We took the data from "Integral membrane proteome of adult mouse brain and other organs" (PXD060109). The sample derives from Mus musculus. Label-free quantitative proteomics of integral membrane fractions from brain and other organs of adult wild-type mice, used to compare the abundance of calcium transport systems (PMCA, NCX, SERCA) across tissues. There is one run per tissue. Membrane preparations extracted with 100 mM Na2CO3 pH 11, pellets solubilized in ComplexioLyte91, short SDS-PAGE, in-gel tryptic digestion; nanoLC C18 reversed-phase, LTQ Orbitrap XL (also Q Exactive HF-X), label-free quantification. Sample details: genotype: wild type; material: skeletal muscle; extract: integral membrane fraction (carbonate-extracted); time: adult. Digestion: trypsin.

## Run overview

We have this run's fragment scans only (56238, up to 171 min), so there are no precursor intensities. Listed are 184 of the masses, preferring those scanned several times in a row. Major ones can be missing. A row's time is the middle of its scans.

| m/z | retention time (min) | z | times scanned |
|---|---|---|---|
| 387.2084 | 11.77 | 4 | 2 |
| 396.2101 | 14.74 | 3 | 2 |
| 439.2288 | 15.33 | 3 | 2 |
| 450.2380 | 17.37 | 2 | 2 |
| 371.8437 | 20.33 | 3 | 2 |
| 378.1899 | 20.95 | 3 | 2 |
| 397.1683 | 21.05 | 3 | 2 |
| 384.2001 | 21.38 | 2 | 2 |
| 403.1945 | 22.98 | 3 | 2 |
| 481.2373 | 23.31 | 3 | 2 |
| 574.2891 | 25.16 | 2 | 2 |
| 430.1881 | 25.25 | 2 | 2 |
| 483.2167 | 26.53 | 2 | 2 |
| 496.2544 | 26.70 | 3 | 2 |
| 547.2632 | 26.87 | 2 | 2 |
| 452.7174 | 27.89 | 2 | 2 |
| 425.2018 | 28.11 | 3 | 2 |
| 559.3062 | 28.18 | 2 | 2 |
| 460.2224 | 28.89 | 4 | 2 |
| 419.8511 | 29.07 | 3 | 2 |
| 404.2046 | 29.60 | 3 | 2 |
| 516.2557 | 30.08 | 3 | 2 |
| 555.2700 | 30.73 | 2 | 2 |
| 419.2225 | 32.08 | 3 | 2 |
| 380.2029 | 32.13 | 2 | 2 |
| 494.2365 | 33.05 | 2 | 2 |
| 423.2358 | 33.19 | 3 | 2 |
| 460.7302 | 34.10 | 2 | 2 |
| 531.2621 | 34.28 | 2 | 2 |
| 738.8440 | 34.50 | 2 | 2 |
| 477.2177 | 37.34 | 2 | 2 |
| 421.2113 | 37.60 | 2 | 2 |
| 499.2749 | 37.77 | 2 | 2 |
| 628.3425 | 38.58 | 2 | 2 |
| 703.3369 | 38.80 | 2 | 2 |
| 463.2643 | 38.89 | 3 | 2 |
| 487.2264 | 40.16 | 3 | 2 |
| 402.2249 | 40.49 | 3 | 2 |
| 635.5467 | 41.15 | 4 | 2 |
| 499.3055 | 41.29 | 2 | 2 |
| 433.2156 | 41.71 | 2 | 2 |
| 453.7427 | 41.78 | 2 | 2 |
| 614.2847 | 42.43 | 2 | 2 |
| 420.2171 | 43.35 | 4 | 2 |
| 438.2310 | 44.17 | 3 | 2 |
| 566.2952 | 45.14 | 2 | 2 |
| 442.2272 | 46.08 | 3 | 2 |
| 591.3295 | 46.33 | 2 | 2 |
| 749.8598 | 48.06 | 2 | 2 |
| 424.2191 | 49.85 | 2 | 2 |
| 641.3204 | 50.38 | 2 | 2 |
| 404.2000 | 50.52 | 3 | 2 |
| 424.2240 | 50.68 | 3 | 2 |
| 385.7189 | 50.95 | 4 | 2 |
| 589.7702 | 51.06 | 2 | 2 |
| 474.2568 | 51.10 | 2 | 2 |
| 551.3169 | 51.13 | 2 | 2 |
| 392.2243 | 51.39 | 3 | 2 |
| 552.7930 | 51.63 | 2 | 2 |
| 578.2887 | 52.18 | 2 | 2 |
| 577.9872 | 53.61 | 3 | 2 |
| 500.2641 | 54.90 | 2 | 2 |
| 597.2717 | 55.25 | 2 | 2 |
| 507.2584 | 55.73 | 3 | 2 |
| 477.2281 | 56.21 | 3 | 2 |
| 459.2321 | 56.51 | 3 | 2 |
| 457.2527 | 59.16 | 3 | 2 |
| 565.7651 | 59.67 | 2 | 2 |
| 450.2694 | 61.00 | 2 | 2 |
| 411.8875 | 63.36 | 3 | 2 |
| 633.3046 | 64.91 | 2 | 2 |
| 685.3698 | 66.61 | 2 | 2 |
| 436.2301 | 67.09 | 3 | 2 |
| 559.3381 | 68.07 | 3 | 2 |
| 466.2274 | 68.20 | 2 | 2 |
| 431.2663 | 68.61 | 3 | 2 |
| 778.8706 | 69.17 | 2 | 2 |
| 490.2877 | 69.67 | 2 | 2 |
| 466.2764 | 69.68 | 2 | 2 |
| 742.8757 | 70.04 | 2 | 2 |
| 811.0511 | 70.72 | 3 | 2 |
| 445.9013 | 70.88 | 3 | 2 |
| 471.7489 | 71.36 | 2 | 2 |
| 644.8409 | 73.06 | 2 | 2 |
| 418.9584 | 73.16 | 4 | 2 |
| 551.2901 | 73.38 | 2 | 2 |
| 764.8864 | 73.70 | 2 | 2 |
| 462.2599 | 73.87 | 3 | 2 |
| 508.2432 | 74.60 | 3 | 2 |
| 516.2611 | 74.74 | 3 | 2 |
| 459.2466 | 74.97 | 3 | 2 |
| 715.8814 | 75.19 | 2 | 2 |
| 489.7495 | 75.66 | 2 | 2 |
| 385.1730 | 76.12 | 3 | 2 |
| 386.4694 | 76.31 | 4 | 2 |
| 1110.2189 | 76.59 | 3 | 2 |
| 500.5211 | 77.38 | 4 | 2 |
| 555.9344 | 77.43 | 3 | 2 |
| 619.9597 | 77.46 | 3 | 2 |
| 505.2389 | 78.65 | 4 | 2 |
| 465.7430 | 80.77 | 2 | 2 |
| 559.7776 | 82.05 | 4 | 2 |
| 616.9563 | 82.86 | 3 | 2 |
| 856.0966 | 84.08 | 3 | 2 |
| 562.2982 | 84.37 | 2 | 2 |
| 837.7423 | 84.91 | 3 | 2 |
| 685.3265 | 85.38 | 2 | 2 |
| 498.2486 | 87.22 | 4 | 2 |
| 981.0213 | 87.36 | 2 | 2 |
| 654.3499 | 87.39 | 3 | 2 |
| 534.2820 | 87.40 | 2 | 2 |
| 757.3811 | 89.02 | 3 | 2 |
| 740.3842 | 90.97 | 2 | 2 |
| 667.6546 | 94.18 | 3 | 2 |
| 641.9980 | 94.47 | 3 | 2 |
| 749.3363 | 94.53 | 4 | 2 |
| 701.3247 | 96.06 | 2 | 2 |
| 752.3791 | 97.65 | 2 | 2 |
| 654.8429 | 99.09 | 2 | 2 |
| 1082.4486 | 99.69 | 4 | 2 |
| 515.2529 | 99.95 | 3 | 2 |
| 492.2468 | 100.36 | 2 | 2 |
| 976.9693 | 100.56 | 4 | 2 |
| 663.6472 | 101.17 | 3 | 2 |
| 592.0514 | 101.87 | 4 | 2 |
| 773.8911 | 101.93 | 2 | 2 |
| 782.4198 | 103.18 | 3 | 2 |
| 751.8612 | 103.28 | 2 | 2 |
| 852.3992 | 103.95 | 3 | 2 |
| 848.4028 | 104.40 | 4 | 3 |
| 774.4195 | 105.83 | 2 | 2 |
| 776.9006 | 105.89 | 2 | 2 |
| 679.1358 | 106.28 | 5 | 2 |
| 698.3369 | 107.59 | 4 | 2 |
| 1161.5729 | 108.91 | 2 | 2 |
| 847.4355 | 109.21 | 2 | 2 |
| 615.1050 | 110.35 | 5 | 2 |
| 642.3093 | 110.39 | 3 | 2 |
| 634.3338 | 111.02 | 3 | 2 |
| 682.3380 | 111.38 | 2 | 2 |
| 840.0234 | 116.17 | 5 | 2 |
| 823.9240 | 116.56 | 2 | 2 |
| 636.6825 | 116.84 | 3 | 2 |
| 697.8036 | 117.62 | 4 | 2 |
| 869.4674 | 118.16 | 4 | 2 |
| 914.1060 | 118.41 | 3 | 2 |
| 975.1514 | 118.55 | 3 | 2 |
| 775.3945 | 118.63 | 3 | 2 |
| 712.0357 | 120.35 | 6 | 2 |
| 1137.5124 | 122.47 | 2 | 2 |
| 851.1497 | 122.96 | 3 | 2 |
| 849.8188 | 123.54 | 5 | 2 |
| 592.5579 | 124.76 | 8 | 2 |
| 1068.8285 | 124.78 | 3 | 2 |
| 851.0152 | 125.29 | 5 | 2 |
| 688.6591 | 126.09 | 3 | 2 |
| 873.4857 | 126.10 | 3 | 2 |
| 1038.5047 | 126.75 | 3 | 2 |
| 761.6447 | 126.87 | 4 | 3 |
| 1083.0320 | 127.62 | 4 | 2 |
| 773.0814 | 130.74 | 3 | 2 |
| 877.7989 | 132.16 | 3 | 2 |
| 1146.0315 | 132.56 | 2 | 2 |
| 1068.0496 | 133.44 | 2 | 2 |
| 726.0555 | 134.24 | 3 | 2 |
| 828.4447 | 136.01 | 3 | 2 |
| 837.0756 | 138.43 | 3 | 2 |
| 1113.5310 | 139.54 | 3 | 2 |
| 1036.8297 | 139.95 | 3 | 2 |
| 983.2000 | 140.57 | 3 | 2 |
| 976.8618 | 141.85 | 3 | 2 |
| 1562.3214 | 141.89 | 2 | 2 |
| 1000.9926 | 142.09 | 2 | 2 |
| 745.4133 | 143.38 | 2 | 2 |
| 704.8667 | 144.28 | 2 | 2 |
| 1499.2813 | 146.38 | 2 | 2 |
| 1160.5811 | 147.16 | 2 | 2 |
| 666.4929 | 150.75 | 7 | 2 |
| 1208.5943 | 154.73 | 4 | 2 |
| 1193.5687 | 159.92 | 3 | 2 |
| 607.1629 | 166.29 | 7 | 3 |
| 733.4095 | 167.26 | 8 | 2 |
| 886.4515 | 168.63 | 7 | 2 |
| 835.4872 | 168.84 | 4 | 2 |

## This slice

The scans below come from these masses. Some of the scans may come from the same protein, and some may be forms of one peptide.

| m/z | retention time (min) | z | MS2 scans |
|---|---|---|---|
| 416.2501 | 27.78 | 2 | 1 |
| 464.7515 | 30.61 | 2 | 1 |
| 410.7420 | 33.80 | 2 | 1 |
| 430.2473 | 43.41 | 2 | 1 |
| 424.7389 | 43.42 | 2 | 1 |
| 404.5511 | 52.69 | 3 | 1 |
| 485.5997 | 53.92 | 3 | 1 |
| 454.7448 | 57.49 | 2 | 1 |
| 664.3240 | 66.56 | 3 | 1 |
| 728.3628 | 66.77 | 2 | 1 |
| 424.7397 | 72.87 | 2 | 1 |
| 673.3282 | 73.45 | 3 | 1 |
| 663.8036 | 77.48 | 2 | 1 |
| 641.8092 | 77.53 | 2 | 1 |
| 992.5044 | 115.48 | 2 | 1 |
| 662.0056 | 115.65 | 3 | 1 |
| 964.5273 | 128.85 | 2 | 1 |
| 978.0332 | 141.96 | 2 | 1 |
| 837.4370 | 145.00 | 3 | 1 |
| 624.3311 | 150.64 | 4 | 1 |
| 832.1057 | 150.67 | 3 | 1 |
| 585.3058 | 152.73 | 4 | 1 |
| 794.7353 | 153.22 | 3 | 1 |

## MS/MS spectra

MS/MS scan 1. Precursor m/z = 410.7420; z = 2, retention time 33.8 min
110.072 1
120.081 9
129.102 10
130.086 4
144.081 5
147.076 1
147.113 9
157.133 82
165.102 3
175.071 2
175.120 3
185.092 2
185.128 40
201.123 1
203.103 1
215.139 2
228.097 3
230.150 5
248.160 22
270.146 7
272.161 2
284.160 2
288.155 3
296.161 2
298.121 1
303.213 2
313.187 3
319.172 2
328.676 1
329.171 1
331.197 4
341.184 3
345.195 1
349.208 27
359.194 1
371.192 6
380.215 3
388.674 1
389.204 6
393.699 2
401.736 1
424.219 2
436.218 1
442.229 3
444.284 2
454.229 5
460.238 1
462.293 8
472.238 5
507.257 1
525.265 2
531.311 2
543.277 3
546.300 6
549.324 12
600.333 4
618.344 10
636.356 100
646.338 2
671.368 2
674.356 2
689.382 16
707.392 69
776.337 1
Peaks accounted for: [(147.113, "y1 +K"), (248.160, "y2 +T"), (349.208, "y3 +T"), (462.293, "y4 +L"), (549.324, "y5 +S"), (636.356, "y6 +S"), (707.392, "y7 +A"), (185.128, "b2 +LA"), (272.161, "b3 +S"), (359.194, "b4 +S"), (129.102, "y1-18"), (130.086, "y1-17"), (230.150, "y2-18"), (331.197, "y3-18"), (444.284, "y4-18"), (531.311, "y5-18"), (618.344, "y6-18"), (689.382, "y7-18"), (345.195, "y7-18^2"), (341.184, "b4-18"), (157.133, "a2"), (401.736, "p-18^2"), (147.076, "int(SS-28)"), (175.071, "int(SS)"), (185.092, "int(TT-18)"), (201.123, "int(SL)"), (203.103, "int(TT)"), (215.139, "int(LT)"), (270.146, "int(SSL-18)"), (288.155, "int(SSL)"), (389.204, "int(SSLT)")]
Suggested sequence: LASSLTTK
Reliability: firm, 99%
Lower-ranked matches: none close
From: Cytochrome b-c1 complex subunit 2, mitochondrial (Uqcrc2, Q9DB77)

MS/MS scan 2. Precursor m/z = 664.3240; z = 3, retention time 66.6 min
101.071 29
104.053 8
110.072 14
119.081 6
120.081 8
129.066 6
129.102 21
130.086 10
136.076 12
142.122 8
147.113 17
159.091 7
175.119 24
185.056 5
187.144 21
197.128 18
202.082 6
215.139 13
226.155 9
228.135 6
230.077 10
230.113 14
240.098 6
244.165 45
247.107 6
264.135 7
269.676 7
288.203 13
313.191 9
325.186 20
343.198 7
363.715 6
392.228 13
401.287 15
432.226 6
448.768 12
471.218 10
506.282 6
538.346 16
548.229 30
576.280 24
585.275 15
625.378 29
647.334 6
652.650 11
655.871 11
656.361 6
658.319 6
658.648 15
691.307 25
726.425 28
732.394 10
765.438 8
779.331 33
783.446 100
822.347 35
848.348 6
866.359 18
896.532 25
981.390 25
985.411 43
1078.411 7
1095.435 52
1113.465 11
Peaks accounted for: [(175.119, "y1 +R"), (288.203, "y2 +L"), (401.287, "y3 +L"), (538.346, "y4 +H"), (269.676, "y4^2"), (625.378, "y5 +S"), (313.191, "y5^2"), (726.425, "y6 +T"), (363.715, "y6^2"), (783.446, "y7 +G"), (392.228, "y7^2"), (896.532, "y8 +L"), (448.768, "y8^2"), (506.282, "y9^2 +N(+0.98)"), (129.066, "b2 +AG"), (779.331, "b7"), (866.359, "b8 +S"), (1095.435, "b10 +NN(+0.98)"), (765.438, "y7-18"), (848.348, "b8-18"), (1078.411, "b10-17"), (101.071, "a2"), (658.319, "p-18^3"), (658.648, "p-17^3"), (202.082, "int(SN)"), (230.077, "int(NN(+0.98))"), (110.072, "immonium H"), (136.076, "immonium Y")]
Suggested sequence: AGSRYEDSNN(+0.98)LGTSHLLR
Reliability: good, 85%
Lower-ranked matches: AGSRYEDSN(+0.98)NLGTSHLLR [speculative, 15%]
Too few site-determining ions to place the modification firmly.
From: Cytochrome b-c1 complex subunit 2, mitochondrial (Uqcrc2, Q9DB77)

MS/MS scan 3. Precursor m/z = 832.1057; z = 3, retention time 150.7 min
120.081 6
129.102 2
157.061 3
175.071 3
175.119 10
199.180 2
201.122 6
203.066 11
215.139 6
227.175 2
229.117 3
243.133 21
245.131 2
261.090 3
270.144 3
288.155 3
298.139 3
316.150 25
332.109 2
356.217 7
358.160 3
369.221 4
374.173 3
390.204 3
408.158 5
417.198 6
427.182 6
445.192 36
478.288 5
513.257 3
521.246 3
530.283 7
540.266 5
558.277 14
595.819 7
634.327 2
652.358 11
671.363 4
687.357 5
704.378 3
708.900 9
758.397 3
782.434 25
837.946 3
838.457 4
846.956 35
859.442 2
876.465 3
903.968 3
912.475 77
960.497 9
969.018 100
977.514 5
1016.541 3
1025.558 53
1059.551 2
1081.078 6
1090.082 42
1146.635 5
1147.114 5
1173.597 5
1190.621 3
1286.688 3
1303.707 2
Peaks accounted for: [(175.119, "y1 +R"), (478.288, "y3 +FR"), (704.378, "y5 +PE"), (876.465, "y7 +TA"), (977.514, "y8 +T"), (1190.621, "y10 +NV"), (595.819, "y10^2"), (1303.707, "y11 +L"), (652.358, "y11^2"), (708.900, "y12^2 +L"), (782.434, "y13^2 +F"), (846.956, "y14^2 +E"), (912.475, "y15^2 +M"), (969.018, "y16^2 +L"), (1025.558, "y17^2 +I"), (1090.082, "y18^2 +E"), (203.066, "b2 +SD"), (316.150, "b3 +I"), (445.192, "b4 +E"), (558.277, "b5 +I"), (671.363, "b6 +L"), (687.357, "y5-17"), (758.397, "y6-17"), (859.442, "y7-17"), (960.497, "y8-17"), (1059.551, "y9-17"), (530.283, "y9-17^2"), (837.946, "y14-18^2"), (903.968, "y15-17^2"), (1081.078, "y18-18^2"), (298.139, "b3-18"), (427.182, "b4-18"), (540.266, "b5-18"), (175.071, "a2"), (288.155, "a3"), (417.198, "a4"), (199.180, "int(IL-28)"), (201.122, "int(VT)"), (215.139, "int(IE-28)"), (227.175, "int(IL)"), (229.117, "int(DI)"), (243.133, "int(IE)"), (245.131, "int(LM)"), (261.090, "int(ME)"), (270.144, "int(TAP)"), (356.217, "int(IEI)"), (358.160, "int(DIE)"), (374.173, "int(LME)"), (390.204, "int(EFL)"), (408.158, "int(MEF)"), (120.081, "immonium F")]
Suggested sequence: SDIEILMEFLLNVTTAPEFRR
Reliability: firm, 99%
Lower-ranked matches: none close
From: Cytochrome b-c1 complex subunit 2, mitochondrial (Uqcrc2, Q9DB77)

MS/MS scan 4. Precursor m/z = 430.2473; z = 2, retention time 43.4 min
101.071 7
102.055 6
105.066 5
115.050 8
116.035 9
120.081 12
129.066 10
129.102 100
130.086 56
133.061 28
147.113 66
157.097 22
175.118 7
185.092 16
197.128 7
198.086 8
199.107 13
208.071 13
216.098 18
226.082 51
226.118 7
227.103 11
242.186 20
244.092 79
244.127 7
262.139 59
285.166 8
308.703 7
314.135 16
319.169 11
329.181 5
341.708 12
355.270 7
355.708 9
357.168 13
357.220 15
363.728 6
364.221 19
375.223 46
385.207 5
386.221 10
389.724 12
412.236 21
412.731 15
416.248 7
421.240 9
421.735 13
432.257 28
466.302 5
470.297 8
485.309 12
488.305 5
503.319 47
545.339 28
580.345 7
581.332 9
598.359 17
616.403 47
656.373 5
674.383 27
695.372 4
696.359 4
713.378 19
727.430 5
Peaks accounted for: [(147.113, "y1 +K"), (262.139, "y2 +D"), (375.223, "y3 +I"), (503.319, "y4 +K"), (616.403, "y5 +L"), (308.703, "y5^2"), (116.035, "b1 +(+27.99)-S"), (244.092, "b2 +Q"), (598.359, "b5 +LKI"), (713.378, "b6 +D"), (129.102, "y1-18"), (130.086, "y1-17"), (244.127, "y2-18"), (485.309, "y4-18"), (727.430, "y6-17"), (363.728, "y6-18^2"), (364.221, "y6-17^2"), (226.082, "b2-18"), (580.345, "b5-18"), (581.332, "b5-17"), (695.372, "b6-18"), (696.359, "b6-17"), (216.098, "a2"), (329.181, "a3"), (421.240, "p-18^2"), (421.735, "p-17^2"), (242.186, "int(LK)"), (355.270, "int(LKI)"), (470.297, "int(LKID)"), (101.071, "immonium Q")]
Suggested sequence: (+27.99)-SQLKIDK
Reliability: good, 85%
Lower-ranked matches: none close
From: Cytochrome b-c1 complex subunit 2, mitochondrial (Uqcrc2, Q9DB77)

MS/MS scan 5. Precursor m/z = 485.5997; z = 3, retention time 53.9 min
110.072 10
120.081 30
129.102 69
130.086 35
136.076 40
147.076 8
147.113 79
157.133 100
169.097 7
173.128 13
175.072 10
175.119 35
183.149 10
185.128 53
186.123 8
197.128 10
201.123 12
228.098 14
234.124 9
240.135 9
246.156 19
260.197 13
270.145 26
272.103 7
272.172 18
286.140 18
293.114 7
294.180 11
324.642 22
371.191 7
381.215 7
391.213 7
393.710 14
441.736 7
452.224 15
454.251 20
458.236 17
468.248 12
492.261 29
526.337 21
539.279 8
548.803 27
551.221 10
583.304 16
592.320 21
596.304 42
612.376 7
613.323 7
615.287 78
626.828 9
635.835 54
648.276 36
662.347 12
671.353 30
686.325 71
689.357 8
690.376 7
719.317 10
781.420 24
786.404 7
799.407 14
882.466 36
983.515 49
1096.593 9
Relative to scan 1, the neutral mass is about 634.31 Da heavier. Shared peaks include scan 1's b2 and y1. Moved by the same mass: that scan's y2 to 882.466 (y8 here), y3 to 983.515 (y9 here), y4 to 1096.593 (y10 here).
Peaks accounted for: [(147.113, "y1 +K"), (294.180, "y2 +F"), (381.215, "y3 +S"), (468.248, "y4 +S"), (539.279, "y5 +A"), (270.145, "y5^2"), (596.304, "y6 +G"), (781.420, "y7 +K(+57.02)"), (391.213, "y7^2"), (882.466, "y8 +T"), (441.736, "y8^2"), (983.515, "y9 +T"), (492.261, "y9^2"), (1096.593, "y10 +L"), (548.803, "y10^2"), (592.320, "y11^2 +S"), (635.835, "y12^2 +S"), (671.353, "y13^2 +A"), (185.128, "b2 +LA"), (129.102, "y1-18"), (130.086, "y1-17"), (626.828, "y12-18^2"), (662.347, "y13-18^2"), (157.133, "a2"), (147.076, "int(SS-28)"), (173.128, "int(SL-28)"), (175.072, "int(SS)"), (201.123, "int(SL)"), (120.081, "immonium F")]
Suggested sequence: LASSLTTK(+57.02)GASSFK
Reliability: good, 90%
Lower-ranked matches: none close
From: Cytochrome b-c1 complex subunit 2, mitochondrial (Uqcrc2, Q9DB77)

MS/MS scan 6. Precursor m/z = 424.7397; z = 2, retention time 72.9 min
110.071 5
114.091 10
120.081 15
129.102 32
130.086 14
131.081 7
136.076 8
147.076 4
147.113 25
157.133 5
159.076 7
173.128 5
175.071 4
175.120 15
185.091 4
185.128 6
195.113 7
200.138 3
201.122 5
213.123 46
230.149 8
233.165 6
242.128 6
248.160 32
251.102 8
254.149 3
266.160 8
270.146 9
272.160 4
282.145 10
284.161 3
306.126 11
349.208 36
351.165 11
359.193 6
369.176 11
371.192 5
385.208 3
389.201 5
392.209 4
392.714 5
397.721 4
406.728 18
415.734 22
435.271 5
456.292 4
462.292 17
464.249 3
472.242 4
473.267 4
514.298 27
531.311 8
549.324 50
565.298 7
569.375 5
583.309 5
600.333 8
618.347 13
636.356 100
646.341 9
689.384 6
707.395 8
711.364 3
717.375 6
Compared with scan 1, the neutral mass is about 28.00 Da heavier. Shared peaks include scan 1's y1, y2, y3, y4, y5, y6 and y7. Shifted by that mass: scan 1's b2 to 213.123.
Peaks accounted for: [(147.113, "y1 +K"), (248.160, "y2 +T"), (349.208, "y3 +T"), (462.292, "y4 +L"), (549.324, "y5 +S"), (636.356, "y6 +S"), (707.395, "y7 +A"), (213.123, "b2 +(+27.99)-LA"), (129.102, "y1-18"), (130.086, "y1-17"), (230.149, "y2-18"), (531.311, "y5-18"), (266.160, "y5-18^2"), (618.347, "y6-18"), (689.384, "y7-18"), (195.113, "b2-18"), (282.145, "b3-18"), (369.176, "b4-18"), (583.309, "b6-18"), (114.091, "a1"), (185.128, "a2"), (272.160, "a3"), (415.734, "p-18^2"), (131.081, "int(AS-28)"), (147.076, "int(SS-28)"), (159.076, "int(AS)"), (173.128, "int(SL-28)"), (175.071, "int(SS)"), (201.122, "int(SL)"), (359.193, "int(ASSL)"), (389.201, "int(SSLT)")]
Suggested sequence: (+27.99)-LASSLTTK
Reliability: good, 85%
Lower-ranked matches: none close
From: Cytochrome b-c1 complex subunit 2, mitochondrial (Uqcrc2, Q9DB77)

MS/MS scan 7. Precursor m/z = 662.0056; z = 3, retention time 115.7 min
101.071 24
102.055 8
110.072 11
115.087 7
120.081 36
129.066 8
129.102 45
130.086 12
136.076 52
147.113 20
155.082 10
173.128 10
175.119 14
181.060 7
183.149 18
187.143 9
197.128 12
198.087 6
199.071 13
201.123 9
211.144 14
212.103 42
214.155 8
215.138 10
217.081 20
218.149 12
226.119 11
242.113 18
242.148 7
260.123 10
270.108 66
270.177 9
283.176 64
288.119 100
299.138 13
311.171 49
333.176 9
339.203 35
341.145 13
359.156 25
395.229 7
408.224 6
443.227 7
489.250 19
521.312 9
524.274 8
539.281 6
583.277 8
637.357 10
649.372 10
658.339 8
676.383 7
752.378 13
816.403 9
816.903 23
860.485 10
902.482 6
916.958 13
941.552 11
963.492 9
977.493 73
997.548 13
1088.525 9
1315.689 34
Peaks accounted for: [(147.113, "y1 +K"), (395.229, "y3 +FT"), (524.274, "y4 +E"), (637.357, "y5 +L"), (752.378, "y6 +D"), (977.493, "y8 +PQ"), (489.250, "y8^2"), (1315.689, "y11 +PLQ"), (217.081, "b2 +(+27.99)-TS"), (288.119, "b3 +A"), (359.156, "b4 +A"), (129.102, "y1-18"), (130.086, "y1-17"), (1088.525, "y9-17"), (199.071, "b2-18"), (270.108, "b3-18"), (341.145, "b4-18"), (102.055, "a1"), (260.123, "a3"), (155.082, "int(PG)"), (183.149, "int(PL-28)"), (197.128, "int(VP)"), (211.144, "int(PL)"), (212.103, "int(PGG)"), (214.155, "int(LQ-28)"), (226.119, "int(QP)"), (242.148, "int(LQ)"), (311.171, "int(PGGV)"), (339.203, "int(PLQ)"), (408.224, "int(PGGVP)"), (521.312, "int(PGGVPL)"), (101.071, "immonium Q"), (120.081, "immonium F")]
Suggested sequence: (+27.99)-TSAAPGGVPLQPQDLEFTK
Reliability: fair, 65%
Lower-ranked matches: TS(+27.99)AAPGGVPLQPQDLEFTK [speculative, 20%]; T(+27.99)SAAPGGVPLQPQDLEFTK [speculative, 5%]
Too few site-determining ions to place the modification firmly.
From: Cytochrome b-c1 complex subunit 2, mitochondrial (Uqcrc2, Q9DB77)

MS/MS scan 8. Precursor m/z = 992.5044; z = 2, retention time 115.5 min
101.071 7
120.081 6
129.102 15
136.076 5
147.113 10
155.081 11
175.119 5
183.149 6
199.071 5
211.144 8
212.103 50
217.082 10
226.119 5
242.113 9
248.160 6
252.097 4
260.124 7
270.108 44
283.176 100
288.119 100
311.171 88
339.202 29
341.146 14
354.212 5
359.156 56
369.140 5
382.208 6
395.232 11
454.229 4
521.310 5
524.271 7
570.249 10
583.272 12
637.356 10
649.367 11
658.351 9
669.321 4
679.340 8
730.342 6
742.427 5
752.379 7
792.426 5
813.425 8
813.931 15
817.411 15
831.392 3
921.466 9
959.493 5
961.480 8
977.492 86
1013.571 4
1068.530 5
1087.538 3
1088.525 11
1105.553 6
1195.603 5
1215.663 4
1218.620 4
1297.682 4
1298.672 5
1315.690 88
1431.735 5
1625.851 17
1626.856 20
Peaks accounted for: [(147.113, "y1 +K"), (248.160, "y2 +T"), (395.232, "y3 +F"), (524.271, "y4 +E"), (637.356, "y5 +L"), (752.379, "y6 +D"), (977.492, "y8 +PQ"), (1105.553, "y9 +Q"), (1315.690, "y11 +PL"), (658.351, "y11^2"), (1625.851, "y15"), (813.425, "y15^2"), (217.082, "b2 +(+27.99)-TS"), (288.119, "b3 +A"), (359.156, "b4 +A"), (570.249, "b7 +PGG"), (669.321, "b8 +V"), (129.102, "y1-18"), (1088.525, "y9-17"), (1297.682, "y11-18"), (1298.672, "y11-17"), (199.071, "b2-18"), (270.108, "b3-18"), (341.146, "b4-18"), (1087.538, "b12-17"), (260.124, "a3"), (155.081, "int(PG)"), (183.149, "int(PL-28)"), (211.144, "int(PL)"), (212.103, "int(PGG)"), (226.119, "int(QP)"), (311.171, "int(PGGV)"), (339.202, "int(PLQ)"), (454.229, "int(PQDL)"), (521.310, "int(PGGVPL)"), (583.272, "int(PQDLE)"), (679.340, "int(PLQPQD)"), (730.342, "int(PQDLEF)"), (101.071, "immonium Q"), (120.081, "immonium F"), (813.931, "y15^2+i"), (1626.856, "y15+i")]
Suggested sequence: (+27.99)-TSAAPGGVPLQPQDLEFTK
Reliability: fair, 80%
Lower-ranked matches: TS(+27.99)AAPGGVPLQPQDLEFTK [speculative, 5%]
Too few site-determining ions to place the modification firmly.
From: Cytochrome b-c1 complex subunit 2, mitochondrial (Uqcrc2, Q9DB77)

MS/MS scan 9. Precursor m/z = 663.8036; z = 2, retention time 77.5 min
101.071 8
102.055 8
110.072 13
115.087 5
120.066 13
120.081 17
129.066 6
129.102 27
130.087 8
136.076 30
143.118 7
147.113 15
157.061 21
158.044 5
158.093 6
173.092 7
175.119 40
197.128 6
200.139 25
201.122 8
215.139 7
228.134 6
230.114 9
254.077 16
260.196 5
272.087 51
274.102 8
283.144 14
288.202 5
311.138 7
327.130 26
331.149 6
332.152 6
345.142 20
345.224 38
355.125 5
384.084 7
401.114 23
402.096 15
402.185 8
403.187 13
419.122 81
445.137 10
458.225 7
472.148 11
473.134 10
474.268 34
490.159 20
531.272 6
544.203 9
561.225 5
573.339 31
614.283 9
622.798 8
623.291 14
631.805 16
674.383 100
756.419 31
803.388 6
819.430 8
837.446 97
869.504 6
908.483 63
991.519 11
Peaks accounted for: [(175.119, "y1 +R"), (288.202, "y2 +I"), (345.224, "y3 +G"), (474.268, "y4 +E"), (573.339, "y5 +V"), (674.383, "y6 +T"), (837.446, "y7 +Y"), (908.483, "y8 +A"), (158.044, "b1 +(+27.99)-E"), (272.087, "b2 +N"), (419.122, "b3 +M(+15.99)"), (490.159, "b4 +A"), (158.093, "y1-17"), (819.430, "y7-18"), (991.519, "y9-64"), (254.077, "b2-18"), (355.125, "b3-64"), (401.114, "b3-18"), (402.096, "b3-17"), (472.148, "b4-18"), (473.134, "b4-17"), (631.805, "p-64^2"), (201.122, "int(TV)"), (102.055, "immonium E"), (136.076, "immonium Y")]
Suggested sequence: (+27.99)-ENM(+15.99)AYTVEGIR
Reliability: good, 85%
Lower-ranked matches: none close
From: Cytochrome b-c1 complex subunit 2, mitochondrial (Uqcrc2, Q9DB77)

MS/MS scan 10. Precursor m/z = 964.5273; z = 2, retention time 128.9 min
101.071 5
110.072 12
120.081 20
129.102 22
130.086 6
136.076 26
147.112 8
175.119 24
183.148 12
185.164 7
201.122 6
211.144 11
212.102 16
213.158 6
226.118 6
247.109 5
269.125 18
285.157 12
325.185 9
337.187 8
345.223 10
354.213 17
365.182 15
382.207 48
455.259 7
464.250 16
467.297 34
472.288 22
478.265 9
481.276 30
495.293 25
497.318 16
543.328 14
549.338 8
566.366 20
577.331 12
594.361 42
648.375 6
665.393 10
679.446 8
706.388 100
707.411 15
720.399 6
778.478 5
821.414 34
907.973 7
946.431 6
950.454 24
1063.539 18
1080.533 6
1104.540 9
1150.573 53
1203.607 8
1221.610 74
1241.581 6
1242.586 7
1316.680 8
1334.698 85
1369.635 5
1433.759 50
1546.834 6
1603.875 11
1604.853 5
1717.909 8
Peaks accounted for: [(175.119, "y1 +R"), (472.288, "y4 +PLS"), (543.328, "y5 +A"), (706.388, "y6 +Y"), (821.414, "y7 +N(+0.98)"), (950.454, "y8 +E"), (1063.539, "y9 +L"), (1150.573, "y10 +S"), (1221.610, "y11 +A"), (1334.698, "y12 +I"), (1433.759, "y13 +V"), (1546.834, "y14 +L"), (1603.875, "y15 +G"), (1717.909, "y16 +N"), (907.973, "y17^2 +P"), (211.144, "b2 +LP"), (325.185, "b3 +N"), (382.207, "b4 +G"), (495.293, "b5 +L"), (594.361, "b6 +V"), (778.478, "b8 +IA"), (455.259, "y4-17"), (1203.607, "y11-18"), (1316.680, "y12-18"), (365.182, "b4-17"), (478.265, "b5-17"), (577.331, "b6-17"), (183.148, "a2"), (354.213, "a4"), (467.297, "a5"), (566.366, "a6"), (185.164, "int(LV-28)"), (201.122, "int(SL)"), (212.102, "int(PN)"), (213.158, "int(LV)"), (269.125, "int(PNG)"), (285.157, "int(NGL)"), (481.276, "int(PNGLV)"), (136.076, "immonium Y")]
Suggested sequence: LPNGLVIASLEN(+0.98)YAPLSR
Reliability: firm, 99%
Lower-ranked matches: none close
From: Cytochrome b-c1 complex subunit 2, mitochondrial (Uqcrc2, Q9DB77)

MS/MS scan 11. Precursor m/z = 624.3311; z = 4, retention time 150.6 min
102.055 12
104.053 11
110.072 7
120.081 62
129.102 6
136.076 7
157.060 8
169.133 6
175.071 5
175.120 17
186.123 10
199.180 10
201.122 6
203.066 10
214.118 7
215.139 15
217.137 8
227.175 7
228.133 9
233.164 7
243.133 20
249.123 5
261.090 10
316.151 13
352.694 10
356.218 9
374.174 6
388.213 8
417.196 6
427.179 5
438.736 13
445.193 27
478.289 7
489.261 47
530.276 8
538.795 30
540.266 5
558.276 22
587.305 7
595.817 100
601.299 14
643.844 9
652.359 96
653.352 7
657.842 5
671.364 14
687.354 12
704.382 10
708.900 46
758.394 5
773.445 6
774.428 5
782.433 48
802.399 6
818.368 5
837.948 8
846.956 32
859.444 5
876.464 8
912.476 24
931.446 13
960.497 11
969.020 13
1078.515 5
Same neutral mass as scan 3, at another charge and at about the same time. The peaks in common include that scan's y7, y10^2, y11^2, y12^2, y13^2, y14^2, y15^2 and y16^2.
Peaks accounted for: [(175.120, "y1 +R"), (478.289, "y3 +FR"), (704.382, "y5 +PE"), (352.694, "y5^2"), (388.213, "y6^2 +A"), (876.464, "y7 +T"), (438.736, "y7^2"), (489.261, "y8^2 +T"), (538.795, "y9^2 +V"), (595.817, "y10^2 +N"), (652.359, "y11^2 +L"), (708.900, "y12^2 +L"), (782.433, "y13^2 +F"), (846.956, "y14^2 +E"), (912.476, "y15^2 +M"), (969.020, "y16^2 +L"), (203.066, "b2 +SD"), (316.151, "b3 +I"), (445.193, "b4 +E"), (558.276, "b5 +I"), (671.364, "b6 +L"), (802.399, "b7 +M"), (931.446, "b8 +E"), (1078.515, "b9 +F"), (687.354, "y5-17"), (758.394, "y6-17"), (859.444, "y7-17"), (960.497, "y8-17"), (530.276, "y9-17^2"), (587.305, "y10-17^2"), (643.844, "y11-17^2"), (837.948, "y14-18^2"), (427.179, "b4-18"), (540.266, "b5-18"), (653.352, "b6-18"), (175.071, "a2"), (417.196, "a4"), (186.123, "int(NV-28)"), (199.180, "int(IL-28)"), (201.122, "int(VT)"), (214.118, "int(NV)"), (215.139, "int(IE-28)"), (227.175, "int(IL)"), (228.133, "int(LN)"), (243.133, "int(IE)"), (261.090, "int(ME)"), (356.218, "int(IEI)"), (374.174, "int(LME)"), (102.055, "immonium E"), (104.053, "immonium M"), (120.081, "immonium F")]
Suggested sequence: SDIEILMEFLLNVTTAPEFRR
Reliability: firm, 99%
Lower-ranked matches: none close
From: Cytochrome b-c1 complex subunit 2, mitochondrial (Uqcrc2, Q9DB77)

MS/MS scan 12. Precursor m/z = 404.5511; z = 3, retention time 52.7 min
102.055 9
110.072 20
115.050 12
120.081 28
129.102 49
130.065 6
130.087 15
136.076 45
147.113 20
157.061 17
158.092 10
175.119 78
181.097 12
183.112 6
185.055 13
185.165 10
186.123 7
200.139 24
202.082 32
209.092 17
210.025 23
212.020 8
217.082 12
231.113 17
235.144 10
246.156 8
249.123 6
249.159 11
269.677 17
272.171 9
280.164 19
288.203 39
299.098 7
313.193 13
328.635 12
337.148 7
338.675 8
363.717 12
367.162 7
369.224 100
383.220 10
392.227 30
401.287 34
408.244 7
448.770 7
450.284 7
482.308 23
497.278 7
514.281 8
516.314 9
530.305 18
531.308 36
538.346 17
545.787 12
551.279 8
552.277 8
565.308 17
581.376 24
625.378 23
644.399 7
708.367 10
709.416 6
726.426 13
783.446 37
Against scan 2, this peptide measures about 779.32 Da lighter. Recurring here: scan 2's y4^2, y5, y5^2, y6, y6^2, y7, y7^2 and y8^2.
Peaks accounted for: [(175.119, "y1 +R"), (288.203, "y2 +L"), (401.287, "y3 +L"), (538.346, "y4 +H"), (269.677, "y4^2"), (625.378, "y5 +S"), (313.193, "y5^2"), (726.426, "y6 +T"), (363.717, "y6^2"), (783.446, "y7 +G"), (392.227, "y7^2"), (448.770, "y8^2 +L"), (202.082, "b2 +SN"), (158.092, "y1-17"), (383.220, "y7-18^2"), (497.278, "y9-17^2"), (185.055, "b2-17"), (299.098, "b3-17"), (110.072, "immonium H")]
Suggested sequence: SNNLGTSHLLR
Reliability: good, 90%
Lower-ranked matches: none close
From: Cytochrome b-c1 complex subunit 2, mitochondrial (Uqcrc2, Q9DB77)

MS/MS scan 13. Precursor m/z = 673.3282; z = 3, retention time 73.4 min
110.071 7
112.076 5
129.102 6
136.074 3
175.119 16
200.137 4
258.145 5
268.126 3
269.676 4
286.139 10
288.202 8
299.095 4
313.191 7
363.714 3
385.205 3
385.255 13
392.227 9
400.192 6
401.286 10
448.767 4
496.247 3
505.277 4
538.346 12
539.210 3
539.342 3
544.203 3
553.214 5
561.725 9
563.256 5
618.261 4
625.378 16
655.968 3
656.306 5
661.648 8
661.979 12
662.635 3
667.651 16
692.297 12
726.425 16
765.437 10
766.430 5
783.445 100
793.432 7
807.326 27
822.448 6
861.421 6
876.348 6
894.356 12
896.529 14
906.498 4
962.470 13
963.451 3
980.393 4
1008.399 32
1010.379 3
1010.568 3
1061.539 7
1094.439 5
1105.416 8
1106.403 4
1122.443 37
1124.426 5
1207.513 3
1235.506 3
Compared with scan 2, this peptide measures about 27.01 Da heavier. Shared peaks include scan 2's y5, y5^2, y6, y6^2, y7, y7^2, y8 and y8^2. Shifted by that mass: that scan's b10 to 1122.443.
Peaks accounted for: [(175.119, "y1 +R"), (288.202, "y2 +L"), (401.286, "y3 +L"), (538.346, "y4 +H"), (269.676, "y4^2"), (625.378, "y5 +S"), (313.191, "y5^2"), (726.425, "y6 +T"), (363.714, "y6^2"), (783.445, "y7 +G"), (392.227, "y7^2"), (896.529, "y8 +L"), (448.767, "y8^2"), (1010.568, "y9 +N"), (400.192, "b4"), (563.256, "b5 +Y"), (692.297, "b6 +E"), (807.326, "b7 +D"), (894.356, "b8 +S"), (1008.399, "b9 +N"), (1122.443, "b10 +N"), (561.725, "b10^2"), (618.261, "b11^2 +L"), (765.437, "y7-18"), (876.348, "b8-18"), (1105.416, "b10-17"), (553.214, "b10-17^2"), (667.651, "p-17^3"), (110.071, "immonium H"), (136.074, "immonium Y")]
Suggested sequence: (+27.99)-AGSRYEDSNNLGTSHLLR
Reliability: good, 85%
Lower-ranked matches: none close
From: Cytochrome b-c1 complex subunit 2, mitochondrial (Uqcrc2, Q9DB77)

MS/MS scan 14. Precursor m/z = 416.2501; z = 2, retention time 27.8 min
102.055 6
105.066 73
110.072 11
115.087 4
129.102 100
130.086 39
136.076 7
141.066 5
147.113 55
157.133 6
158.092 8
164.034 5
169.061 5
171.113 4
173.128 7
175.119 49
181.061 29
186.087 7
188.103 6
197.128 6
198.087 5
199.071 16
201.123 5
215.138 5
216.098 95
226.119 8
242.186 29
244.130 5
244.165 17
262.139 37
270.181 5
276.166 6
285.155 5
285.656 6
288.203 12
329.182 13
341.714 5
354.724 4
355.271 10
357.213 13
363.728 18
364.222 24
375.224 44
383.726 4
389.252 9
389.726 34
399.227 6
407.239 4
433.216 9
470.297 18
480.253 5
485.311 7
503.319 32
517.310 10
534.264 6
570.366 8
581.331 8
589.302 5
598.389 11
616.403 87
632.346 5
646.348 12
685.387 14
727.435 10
Against scan 4, this peptide measures about 27.99 Da lighter. Recurring here: that scan's y1, y2, y3, y4 and y5. Moved by the same mass: that scan's b2 to 216.098, b5 to 570.366, b6 to 685.387.
Peaks accounted for: [(147.113, "y1 +K"), (262.139, "y2 +D"), (375.224, "y3 +I"), (503.319, "y4 +K"), (616.403, "y5 +L"), (216.098, "b2 +SQ"), (329.182, "b3 +L"), (570.366, "b5 +KI"), (685.387, "b6 +D"), (129.102, "y1-18"), (130.086, "y1-17"), (244.130, "y2-18"), (357.213, "y3-18"), (485.311, "y4-18"), (598.389, "y5-18"), (727.435, "y6-17"), (363.728, "y6-18^2"), (364.222, "y6-17^2"), (198.087, "b2-18"), (199.071, "b2-17"), (188.103, "a2"), (242.186, "int(LK)"), (355.271, "int(LKI)"), (470.297, "int(LKID)")]
Suggested sequence: SQLKIDK
Reliability: firm, 99%
Lower-ranked matches: none close
From: Cytochrome b-c1 complex subunit 2, mitochondrial (Uqcrc2, Q9DB77)

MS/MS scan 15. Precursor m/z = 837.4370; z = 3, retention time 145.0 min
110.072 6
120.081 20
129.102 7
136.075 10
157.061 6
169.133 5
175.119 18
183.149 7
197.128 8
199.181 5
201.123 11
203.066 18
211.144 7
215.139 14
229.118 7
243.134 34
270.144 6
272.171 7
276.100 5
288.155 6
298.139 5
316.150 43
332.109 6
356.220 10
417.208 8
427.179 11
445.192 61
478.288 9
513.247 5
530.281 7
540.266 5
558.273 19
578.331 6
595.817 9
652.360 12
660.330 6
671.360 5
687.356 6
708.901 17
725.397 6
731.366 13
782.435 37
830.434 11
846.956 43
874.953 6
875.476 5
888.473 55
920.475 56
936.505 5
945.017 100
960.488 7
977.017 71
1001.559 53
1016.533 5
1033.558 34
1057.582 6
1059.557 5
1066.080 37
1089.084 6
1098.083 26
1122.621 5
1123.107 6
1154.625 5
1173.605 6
Relative to scan 11, this peptide measures about 15.99 Da heavier. Recurring here: scan 11's b6, y1, y3, y10^2, y11^2, y12^2, y13^2 and y14^2. Moved by the same mass, divided by the ion's charge: that scan's y15^2 to 920.475, y16^2 to 977.017.
Peaks accounted for: [(175.119, "y1 +R"), (478.288, "y3 +FR"), (595.817, "y10^2"), (652.360, "y11^2 +L"), (708.901, "y12^2 +L"), (782.435, "y13^2 +F"), (846.956, "y14^2 +E"), (920.475, "y15^2 +M(+15.99)"), (977.017, "y16^2 +L"), (1033.558, "y17^2 +I"), (1098.083, "y18^2 +E"), (1154.625, "y19^2 +I"), (203.066, "b2 +SD"), (316.150, "b3 +I"), (445.192, "b4 +E"), (558.273, "b5 +I"), (671.360, "b6 +L"), (687.356, "y5-17"), (960.488, "y8-17"), (1059.557, "y9-17"), (530.281, "y9-17^2"), (1173.605, "y10-17"), (888.473, "y15-64^2"), (945.017, "y16-64^2"), (1001.559, "y17-64^2"), (1066.080, "y18-64^2"), (1122.621, "y19-64^2"), (298.139, "b3-18"), (427.179, "b4-18"), (540.266, "b5-18"), (288.155, "a3"), (201.123, "int(VT)"), (215.139, "int(IE-28)"), (229.118, "int(DI)"), (243.134, "int(IE)"), (270.144, "int(TAP)"), (356.220, "int(IEI)"), (120.081, "immonium F")]
Suggested sequence: SDIEILM(+15.99)EFLLNVTTAPEFRR
Reliability: firm, 99%
Lower-ranked matches: none close
From: Cytochrome b-c1 complex subunit 2, mitochondrial (Uqcrc2, Q9DB77)

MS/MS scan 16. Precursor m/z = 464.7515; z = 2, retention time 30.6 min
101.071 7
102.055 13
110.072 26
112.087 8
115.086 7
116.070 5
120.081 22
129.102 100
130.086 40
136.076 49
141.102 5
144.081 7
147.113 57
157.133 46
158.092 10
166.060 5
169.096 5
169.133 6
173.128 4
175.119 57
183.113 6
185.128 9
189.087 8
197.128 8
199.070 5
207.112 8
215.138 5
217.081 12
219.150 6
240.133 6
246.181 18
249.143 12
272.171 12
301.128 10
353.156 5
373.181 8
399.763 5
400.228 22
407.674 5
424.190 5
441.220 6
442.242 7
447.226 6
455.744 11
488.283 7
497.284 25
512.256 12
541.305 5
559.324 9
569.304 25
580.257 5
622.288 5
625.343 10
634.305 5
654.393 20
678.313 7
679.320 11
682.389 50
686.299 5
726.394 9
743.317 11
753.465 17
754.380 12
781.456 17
Peaks accounted for: [(175.119, "y1 +R"), (488.283, "y4 +ALE"), (559.324, "y5 +A"), (441.220, "b4"), (512.256, "b5 +A"), (625.343, "b6 +L"), (754.380, "b7 +E"), (158.092, "y1-17"), (541.305, "y5-18"), (726.394, "y7-18"), (353.156, "b3-17"), (424.190, "b4-17"), (455.744, "p-18^2"), (101.071, "immonium Q"), (102.055, "immonium E"), (112.087, "immonium R-17")]
Suggested sequence: (+27.99)-RGQAALER
Reliability: fair, 70%
Lower-ranked matches: none close
From: Large ribosomal subunit protein uL13 (Rpl13a, P19253), if the peptide is right

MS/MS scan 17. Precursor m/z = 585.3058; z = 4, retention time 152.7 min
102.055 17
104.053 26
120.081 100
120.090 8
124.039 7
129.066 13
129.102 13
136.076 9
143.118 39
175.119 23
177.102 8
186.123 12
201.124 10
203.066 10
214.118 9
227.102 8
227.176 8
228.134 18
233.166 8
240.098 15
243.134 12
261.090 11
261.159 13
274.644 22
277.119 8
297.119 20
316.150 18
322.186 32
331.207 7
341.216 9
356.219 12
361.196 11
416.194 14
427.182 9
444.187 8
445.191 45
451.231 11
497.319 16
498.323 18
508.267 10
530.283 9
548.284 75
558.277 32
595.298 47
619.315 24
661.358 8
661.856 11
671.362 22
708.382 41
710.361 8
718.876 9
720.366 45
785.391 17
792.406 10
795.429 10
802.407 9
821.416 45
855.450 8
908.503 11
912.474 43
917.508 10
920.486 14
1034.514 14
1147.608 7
Against scan 3, the neutral mass is about 156.10 Da lighter. Shared peaks include scan 3's b2, b3, b4, b5, b6 and y1. Shifted by that mass: scan 3's y3 to 322.186 (y2 here), y5 to 548.284 (y4 here), y7 to 720.366 (y6 here), y8 to 821.416 (y7 here), y10 to 1034.514 (y9 here).
Peaks accounted for: [(175.119, "y1 +R"), (322.186, "y2 +F"), (451.231, "y3 +E"), (548.284, "y4 +P"), (274.644, "y4^2"), (619.315, "y5 +A"), (720.366, "y6 +T"), (821.416, "y7 +T"), (920.486, "y8 +V"), (1034.514, "y9 +N"), (1147.608, "y10 +L"), (203.066, "b2 +SD"), (316.150, "b3 +I"), (445.191, "b4 +E"), (558.277, "b5 +I"), (671.362, "b6 +L"), (802.407, "b7 +M"), (427.182, "b4-18"), (530.283, "a5"), (186.123, "int(NV-28)"), (201.124, "int(VT)"), (214.118, "int(NV)"), (227.102, "int(PE)"), (227.176, "int(IL)"), (228.134, "int(LN)"), (233.166, "int(FL-28)"), (243.134, "int(IE)"), (261.090, "int(ME)"), (261.159, "int(FL)"), (277.119, "int(EF)"), (341.216, "int(LLN)"), (356.219, "int(IEI)"), (102.055, "immonium E"), (104.053, "immonium M"), (120.081, "immonium F")]
Suggested sequence: SDIEILMEFLLNVTTAPEFR
Reliability: firm, 99%
Lower-ranked matches: none close
From: Cytochrome b-c1 complex subunit 2, mitochondrial (Uqcrc2, Q9DB77)

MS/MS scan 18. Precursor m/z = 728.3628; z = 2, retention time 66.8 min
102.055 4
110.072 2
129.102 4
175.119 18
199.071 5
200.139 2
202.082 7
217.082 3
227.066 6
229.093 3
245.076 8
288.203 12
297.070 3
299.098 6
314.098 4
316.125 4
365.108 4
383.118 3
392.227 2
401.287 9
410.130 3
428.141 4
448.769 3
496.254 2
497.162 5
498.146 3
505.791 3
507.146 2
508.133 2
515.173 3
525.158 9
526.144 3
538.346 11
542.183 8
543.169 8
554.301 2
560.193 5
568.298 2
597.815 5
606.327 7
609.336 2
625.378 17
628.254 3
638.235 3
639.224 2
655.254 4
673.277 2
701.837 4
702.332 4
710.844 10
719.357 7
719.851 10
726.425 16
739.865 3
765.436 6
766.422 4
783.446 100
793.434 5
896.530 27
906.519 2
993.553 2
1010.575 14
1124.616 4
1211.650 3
Compared with scan 12, this peptide measures about 244.08 Da heavier. Shared peaks include scan 12's y2, y3, y4, y5, y6, y7, y7^2 and y8^2.
Peaks accounted for: [(175.119, "y1 +R"), (288.203, "y2 +L"), (401.287, "y3 +L"), (538.346, "y4 +H"), (625.378, "y5 +S"), (726.425, "y6 +T"), (783.446, "y7 +G"), (392.227, "y7^2"), (896.530, "y8 +L"), (448.769, "y8^2"), (1010.575, "y9 +N"), (505.791, "y9^2"), (1124.616, "y10 +N"), (1211.650, "y11 +S"), (606.327, "y11^2"), (245.076, "b2 +ED"), (560.193, "b5 +SNN"), (673.277, "b6 +L"), (765.436, "y7-18"), (766.422, "y7-17"), (993.553, "y9-17"), (554.301, "y10-17^2"), (597.815, "y11-17^2"), (227.066, "b2-18"), (314.098, "b3-18"), (428.141, "b4-18"), (542.183, "b5-18"), (543.169, "b5-17"), (102.055, "a1"), (217.082, "a2"), (719.357, "p-18^2"), (719.851, "p-17^2"), (202.082, "int(SN)"), (229.093, "int(NN)"), (316.125, "int(SNN)"), (110.072, "immonium H")]
Suggested sequence: EDSNNLGTSHLLR
Reliability: firm, 99%
Lower-ranked matches: none close
From: Cytochrome b-c1 complex subunit 2, mitochondrial (Uqcrc2, Q9DB77)

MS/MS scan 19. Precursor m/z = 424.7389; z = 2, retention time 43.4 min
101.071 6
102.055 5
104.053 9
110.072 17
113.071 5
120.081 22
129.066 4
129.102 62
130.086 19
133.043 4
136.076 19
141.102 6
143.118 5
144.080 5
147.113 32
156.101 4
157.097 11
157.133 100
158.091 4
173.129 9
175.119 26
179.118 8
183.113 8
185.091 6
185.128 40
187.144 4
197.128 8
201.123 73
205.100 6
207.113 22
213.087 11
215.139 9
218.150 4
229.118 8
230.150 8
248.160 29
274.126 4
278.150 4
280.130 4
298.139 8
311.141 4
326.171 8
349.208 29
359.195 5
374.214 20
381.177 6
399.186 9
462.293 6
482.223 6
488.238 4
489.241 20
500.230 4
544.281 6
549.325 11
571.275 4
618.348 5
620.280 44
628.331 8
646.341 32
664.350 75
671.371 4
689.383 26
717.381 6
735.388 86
The same precursor as scan 6, but 29 min earlier. A modification may sit on another residue here, which would move the fragments between the two sites. Shared peaks include that scan's y1, y2, y3, y4 and y5.
Peaks accounted for: [(147.113, "y1 +K"), (248.160, "y2 +T"), (349.208, "y3 +T"), (462.293, "y4 +L"), (549.325, "y5 +S"), (664.350, "y6 +S(+27.99)"), (735.388, "y7 +A"), (185.128, "b2 +LA"), (129.102, "y1-18"), (130.086, "y1-17"), (230.150, "y2-18"), (646.341, "y6-18"), (717.381, "y7-18"), (359.195, "y7-18^2"), (157.133, "a2"), (173.129, "int(SL-28)"), (183.113, "int(SL-18)"), (187.144, "int(LT-28)"), (197.128, "int(LT-18)"), (201.123, "int(SL)"), (215.139, "int(LT)")]
Suggested sequence: LAS(+27.99)SLTTK
Reliability: good, 85%
Lower-ranked matches: LASS(+27.99)LTTK [speculative, 5%]
Too few site-determining ions to place the modification firmly.
From: Cytochrome b-c1 complex subunit 2, mitochondrial (Uqcrc2, Q9DB77)

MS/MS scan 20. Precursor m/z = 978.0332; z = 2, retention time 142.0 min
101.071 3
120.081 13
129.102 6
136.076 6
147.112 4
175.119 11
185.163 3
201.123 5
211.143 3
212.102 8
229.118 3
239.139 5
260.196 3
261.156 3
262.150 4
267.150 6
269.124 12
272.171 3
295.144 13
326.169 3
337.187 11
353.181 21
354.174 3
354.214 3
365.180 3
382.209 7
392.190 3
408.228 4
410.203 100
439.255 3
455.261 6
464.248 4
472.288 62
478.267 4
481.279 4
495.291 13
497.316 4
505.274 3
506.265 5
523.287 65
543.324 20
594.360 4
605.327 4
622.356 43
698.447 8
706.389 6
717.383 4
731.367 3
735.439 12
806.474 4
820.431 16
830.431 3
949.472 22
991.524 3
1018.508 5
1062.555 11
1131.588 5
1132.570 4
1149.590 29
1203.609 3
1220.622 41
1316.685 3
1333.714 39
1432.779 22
Relative to scan 10, the neutral mass is about 27.01 Da heavier. Shared peaks include that scan's y1, y4, y5 and y6.
Peaks accounted for: [(175.119, "y1 +R"), (262.150, "y2 +S"), (472.288, "y4 +PL"), (543.324, "y5 +A"), (706.389, "y6 +Y"), (820.431, "y7 +N"), (949.472, "y8 +E"), (1062.555, "y9 +L"), (1149.590, "y10 +S"), (1220.622, "y11 +A"), (1333.714, "y12 +I"), (1432.779, "y13 +V"), (239.139, "b2 +(+27.99)-LP"), (353.181, "b3 +N"), (410.203, "b4 +G"), (523.287, "b5 +L"), (622.356, "b6 +V"), (735.439, "b7 +I"), (806.474, "b8 +A"), (455.261, "y4-17"), (1131.588, "y10-18"), (1132.570, "y10-17"), (1203.609, "y11-17"), (1316.685, "y12-17"), (392.190, "b4-18"), (505.274, "b5-18"), (506.265, "b5-17"), (605.327, "b6-17"), (211.143, "a2"), (382.209, "a4"), (495.291, "a5"), (594.360, "a6"), (201.123, "int(SL)"), (212.102, "int(PN)"), (269.124, "int(PNG)"), (481.279, "int(PNGLV)"), (136.076, "immonium Y")]
Suggested sequence: (+27.99)-LPNGLVIASLENYAPLSR
Reliability: good, 90%
Lower-ranked matches: none close
From: Cytochrome b-c1 complex subunit 2, mitochondrial (Uqcrc2, Q9DB77)

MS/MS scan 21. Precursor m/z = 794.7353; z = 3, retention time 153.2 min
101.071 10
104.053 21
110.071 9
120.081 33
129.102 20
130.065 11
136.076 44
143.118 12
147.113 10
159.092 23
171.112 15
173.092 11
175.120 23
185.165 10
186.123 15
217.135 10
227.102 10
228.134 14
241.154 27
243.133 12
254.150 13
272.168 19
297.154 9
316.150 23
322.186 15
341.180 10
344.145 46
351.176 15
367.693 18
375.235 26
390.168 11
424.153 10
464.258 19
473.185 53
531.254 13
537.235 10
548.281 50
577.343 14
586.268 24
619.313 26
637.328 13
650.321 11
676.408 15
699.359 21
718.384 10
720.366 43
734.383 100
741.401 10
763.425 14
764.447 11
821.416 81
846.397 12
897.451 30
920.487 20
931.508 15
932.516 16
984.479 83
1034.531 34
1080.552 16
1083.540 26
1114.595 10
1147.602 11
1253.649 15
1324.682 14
Against scan 17, the neutral mass is about 43.99 Da heavier. Recurring here: scan 17's y2, y4, y5, y6, y7, y8, y9 and y10. Moved by the same mass: scan 17's b7 to 846.397.
Peaks accounted for: [(175.120, "y1 +R"), (322.186, "y2 +F"), (548.281, "y4 +PE"), (619.313, "y5 +A"), (720.366, "y6 +T"), (821.416, "y7 +T"), (920.487, "y8 +V"), (1034.531, "y9 +N"), (1147.602, "y10 +L"), (344.145, "b3 +(+27.99)-SDI"), (473.185, "b4 +E"), (586.268, "b5 +I"), (699.359, "b6 +L"), (846.397, "b7 +M(+15.99)"), (531.254, "y4-17"), (316.150, "a3"), (390.168, "int(LM(+15.99)E)"), (424.153, "int(M(+15.99)EF)"), (537.235, "int(LM(+15.99)EF)"), (104.053, "immonium M"), (120.081, "immonium F")]
Suggested sequence: (+27.99)-SDIEILM(+15.99)EFLLNVTTAPEFR
Reliability: good, 85%
Lower-ranked matches: none close
From: Cytochrome b-c1 complex subunit 2, mitochondrial (Uqcrc2, Q9DB77)

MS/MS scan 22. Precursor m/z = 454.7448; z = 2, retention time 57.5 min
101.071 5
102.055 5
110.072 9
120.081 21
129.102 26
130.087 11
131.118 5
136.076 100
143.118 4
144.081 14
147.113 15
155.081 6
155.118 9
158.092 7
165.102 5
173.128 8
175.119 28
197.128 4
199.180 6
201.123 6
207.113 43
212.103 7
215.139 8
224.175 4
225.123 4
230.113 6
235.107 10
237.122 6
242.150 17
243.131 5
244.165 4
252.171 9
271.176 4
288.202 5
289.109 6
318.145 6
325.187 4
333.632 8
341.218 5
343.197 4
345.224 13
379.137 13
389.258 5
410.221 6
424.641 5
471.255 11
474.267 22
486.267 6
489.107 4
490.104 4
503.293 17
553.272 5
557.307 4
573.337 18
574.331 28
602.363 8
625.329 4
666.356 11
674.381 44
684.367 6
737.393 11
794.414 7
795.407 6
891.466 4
Relative to scan 9, the neutral mass is about 418.12 Da lighter. The peaks in common include scan 9's y1, y2, y3, y4, y5 and y6.
Peaks accounted for: [(175.119, "y1 +R"), (288.202, "y2 +I"), (345.224, "y3 +G"), (474.267, "y4 +E"), (573.337, "y5 +V"), (674.381, "y6 +T"), (235.107, "b2 +AY"), (158.092, "y1-17"), (271.176, "y2-17"), (410.221, "y7-18^2"), (318.145, "b3-18"), (207.113, "a2"), (173.128, "int(TV-28)"), (201.123, "int(TV)"), (102.055, "immonium E"), (136.076, "immonium Y")]
Suggested sequence: AYTVEGIR
Reliability: firm, 99%
Lower-ranked matches: none close
From: Cytochrome b-c1 complex subunit 2, mitochondrial (Uqcrc2, Q9DB77)

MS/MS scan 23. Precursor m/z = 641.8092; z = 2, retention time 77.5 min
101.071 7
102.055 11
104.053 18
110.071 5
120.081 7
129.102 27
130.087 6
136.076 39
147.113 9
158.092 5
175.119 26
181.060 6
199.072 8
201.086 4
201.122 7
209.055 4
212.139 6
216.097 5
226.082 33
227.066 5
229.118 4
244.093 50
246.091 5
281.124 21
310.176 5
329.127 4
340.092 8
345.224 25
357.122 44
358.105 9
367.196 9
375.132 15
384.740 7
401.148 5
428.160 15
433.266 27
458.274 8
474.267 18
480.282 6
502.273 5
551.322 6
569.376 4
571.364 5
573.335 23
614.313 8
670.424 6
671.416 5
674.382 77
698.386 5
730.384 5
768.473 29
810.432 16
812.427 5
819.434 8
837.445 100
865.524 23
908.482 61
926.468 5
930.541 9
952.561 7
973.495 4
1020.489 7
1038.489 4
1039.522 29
Compared with scan 22, the neutral mass is about 374.13 Da heavier. Recurring here: scan 22's y1, y3, y4, y5 and y6.
Peaks accounted for: [(175.119, "y1 +R"), (345.224, "y3 +GI"), (474.267, "y4 +E"), (573.335, "y5 +V"), (674.382, "y6 +T"), (837.445, "y7 +Y"), (908.482, "y8 +A"), (1039.522, "y9 +M"), (244.093, "b2 +EN"), (375.132, "b3 +M"), (158.092, "y1-17"), (819.434, "y7-18"), (226.082, "b2-18"), (227.066, "b2-17"), (357.122, "b3-18"), (358.105, "b3-17"), (428.160, "b4-18"), (102.055, "a1"), (216.097, "a2"), (201.122, "int(TV)"), (229.118, "int(VE)"), (246.091, "int(NM)"), (104.053, "immonium M"), (136.076, "immonium Y")]
Suggested sequence: ENMAYTVEGIR
Reliability: firm, 99%
Lower-ranked matches: none close
From: Cytochrome b-c1 complex subunit 2, mitochondrial (Uqcrc2, Q9DB77)
Likely interfering peptide: KLEEGGPVYSPPAQVVVR (3+, m/z 642.35): b6 614.313, y6 671.416, y7 768.473, b8 810.432, y8 865.524, y9 952.561, b9 973.495

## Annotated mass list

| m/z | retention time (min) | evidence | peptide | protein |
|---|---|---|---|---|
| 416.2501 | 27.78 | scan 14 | SQLKIDK | Uqcrc2 |
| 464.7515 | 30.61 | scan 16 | (+27.99)-RGQAALER (uncertain) | Rpl13a, if the peptide is right |
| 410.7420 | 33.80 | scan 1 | LASSLTTK | Uqcrc2 |
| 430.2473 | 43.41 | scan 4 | (+27.99)-SQLKIDK | Uqcrc2 |
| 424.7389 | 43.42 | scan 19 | LAS(+27.99)SLTTK (site uncertain) | Uqcrc2 |
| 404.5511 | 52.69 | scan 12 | SNNLGTSHLLR | Uqcrc2 |
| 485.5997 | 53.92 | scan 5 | LASSLTTK(+57.02)GASSFK | Uqcrc2 |
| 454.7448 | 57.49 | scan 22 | AYTVEGIR | Uqcrc2 |
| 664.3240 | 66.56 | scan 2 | AGSRYEDSNN(+0.98)LGTSHLLR (site uncertain) | Uqcrc2 |
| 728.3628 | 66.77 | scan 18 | EDSNNLGTSHLLR | Uqcrc2 |
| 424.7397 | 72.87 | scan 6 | (+27.99)-LASSLTTK | Uqcrc2 |
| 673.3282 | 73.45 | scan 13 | (+27.99)-AGSRYEDSNNLGTSHLLR | Uqcrc2 |
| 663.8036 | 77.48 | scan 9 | (+27.99)-ENM(+15.99)AYTVEGIR | Uqcrc2 |
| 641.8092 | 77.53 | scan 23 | ENMAYTVEGIR | Uqcrc2 |
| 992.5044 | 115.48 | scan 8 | (+27.99)-TSAAPGGVPLQPQDLEFTK (site uncertain) | Uqcrc2 |
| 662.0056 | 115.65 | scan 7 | (+27.99)-TSAAPGGVPLQPQDLEFTK (site uncertain) | Uqcrc2 |
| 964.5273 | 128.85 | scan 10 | LPNGLVIASLEN(+0.98)YAPLSR | Uqcrc2 |
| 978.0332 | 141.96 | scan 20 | (+27.99)-LPNGLVIASLENYAPLSR | Uqcrc2 |
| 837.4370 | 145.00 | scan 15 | SDIEILM(+15.99)EFLLNVTTAPEFRR | Uqcrc2 |
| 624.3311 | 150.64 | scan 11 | SDIEILMEFLLNVTTAPEFRR | Uqcrc2 |
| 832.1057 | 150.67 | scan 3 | SDIEILMEFLLNVTTAPEFRR | Uqcrc2 |
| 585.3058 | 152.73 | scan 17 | SDIEILMEFLLNVTTAPEFR | Uqcrc2 |
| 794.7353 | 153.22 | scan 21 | (+27.99)-SDIEILM(+15.99)EFLLNVTTAPEFR | Uqcrc2 |

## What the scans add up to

- Scans 1, 2, 3, 4, 5, 6, 7, 8, 9, 10, 11, 12, 13, 14, 15, 17, 18, 19, 20, 21, 22 and 23: 12 peptides of Cytochrome b-c1 complex subunit 2, mitochondrial (Uqcrc2, Q9DB77). These scans cover residues 24-60, 67-98, 117-148 and 156-162 of its 453 residues.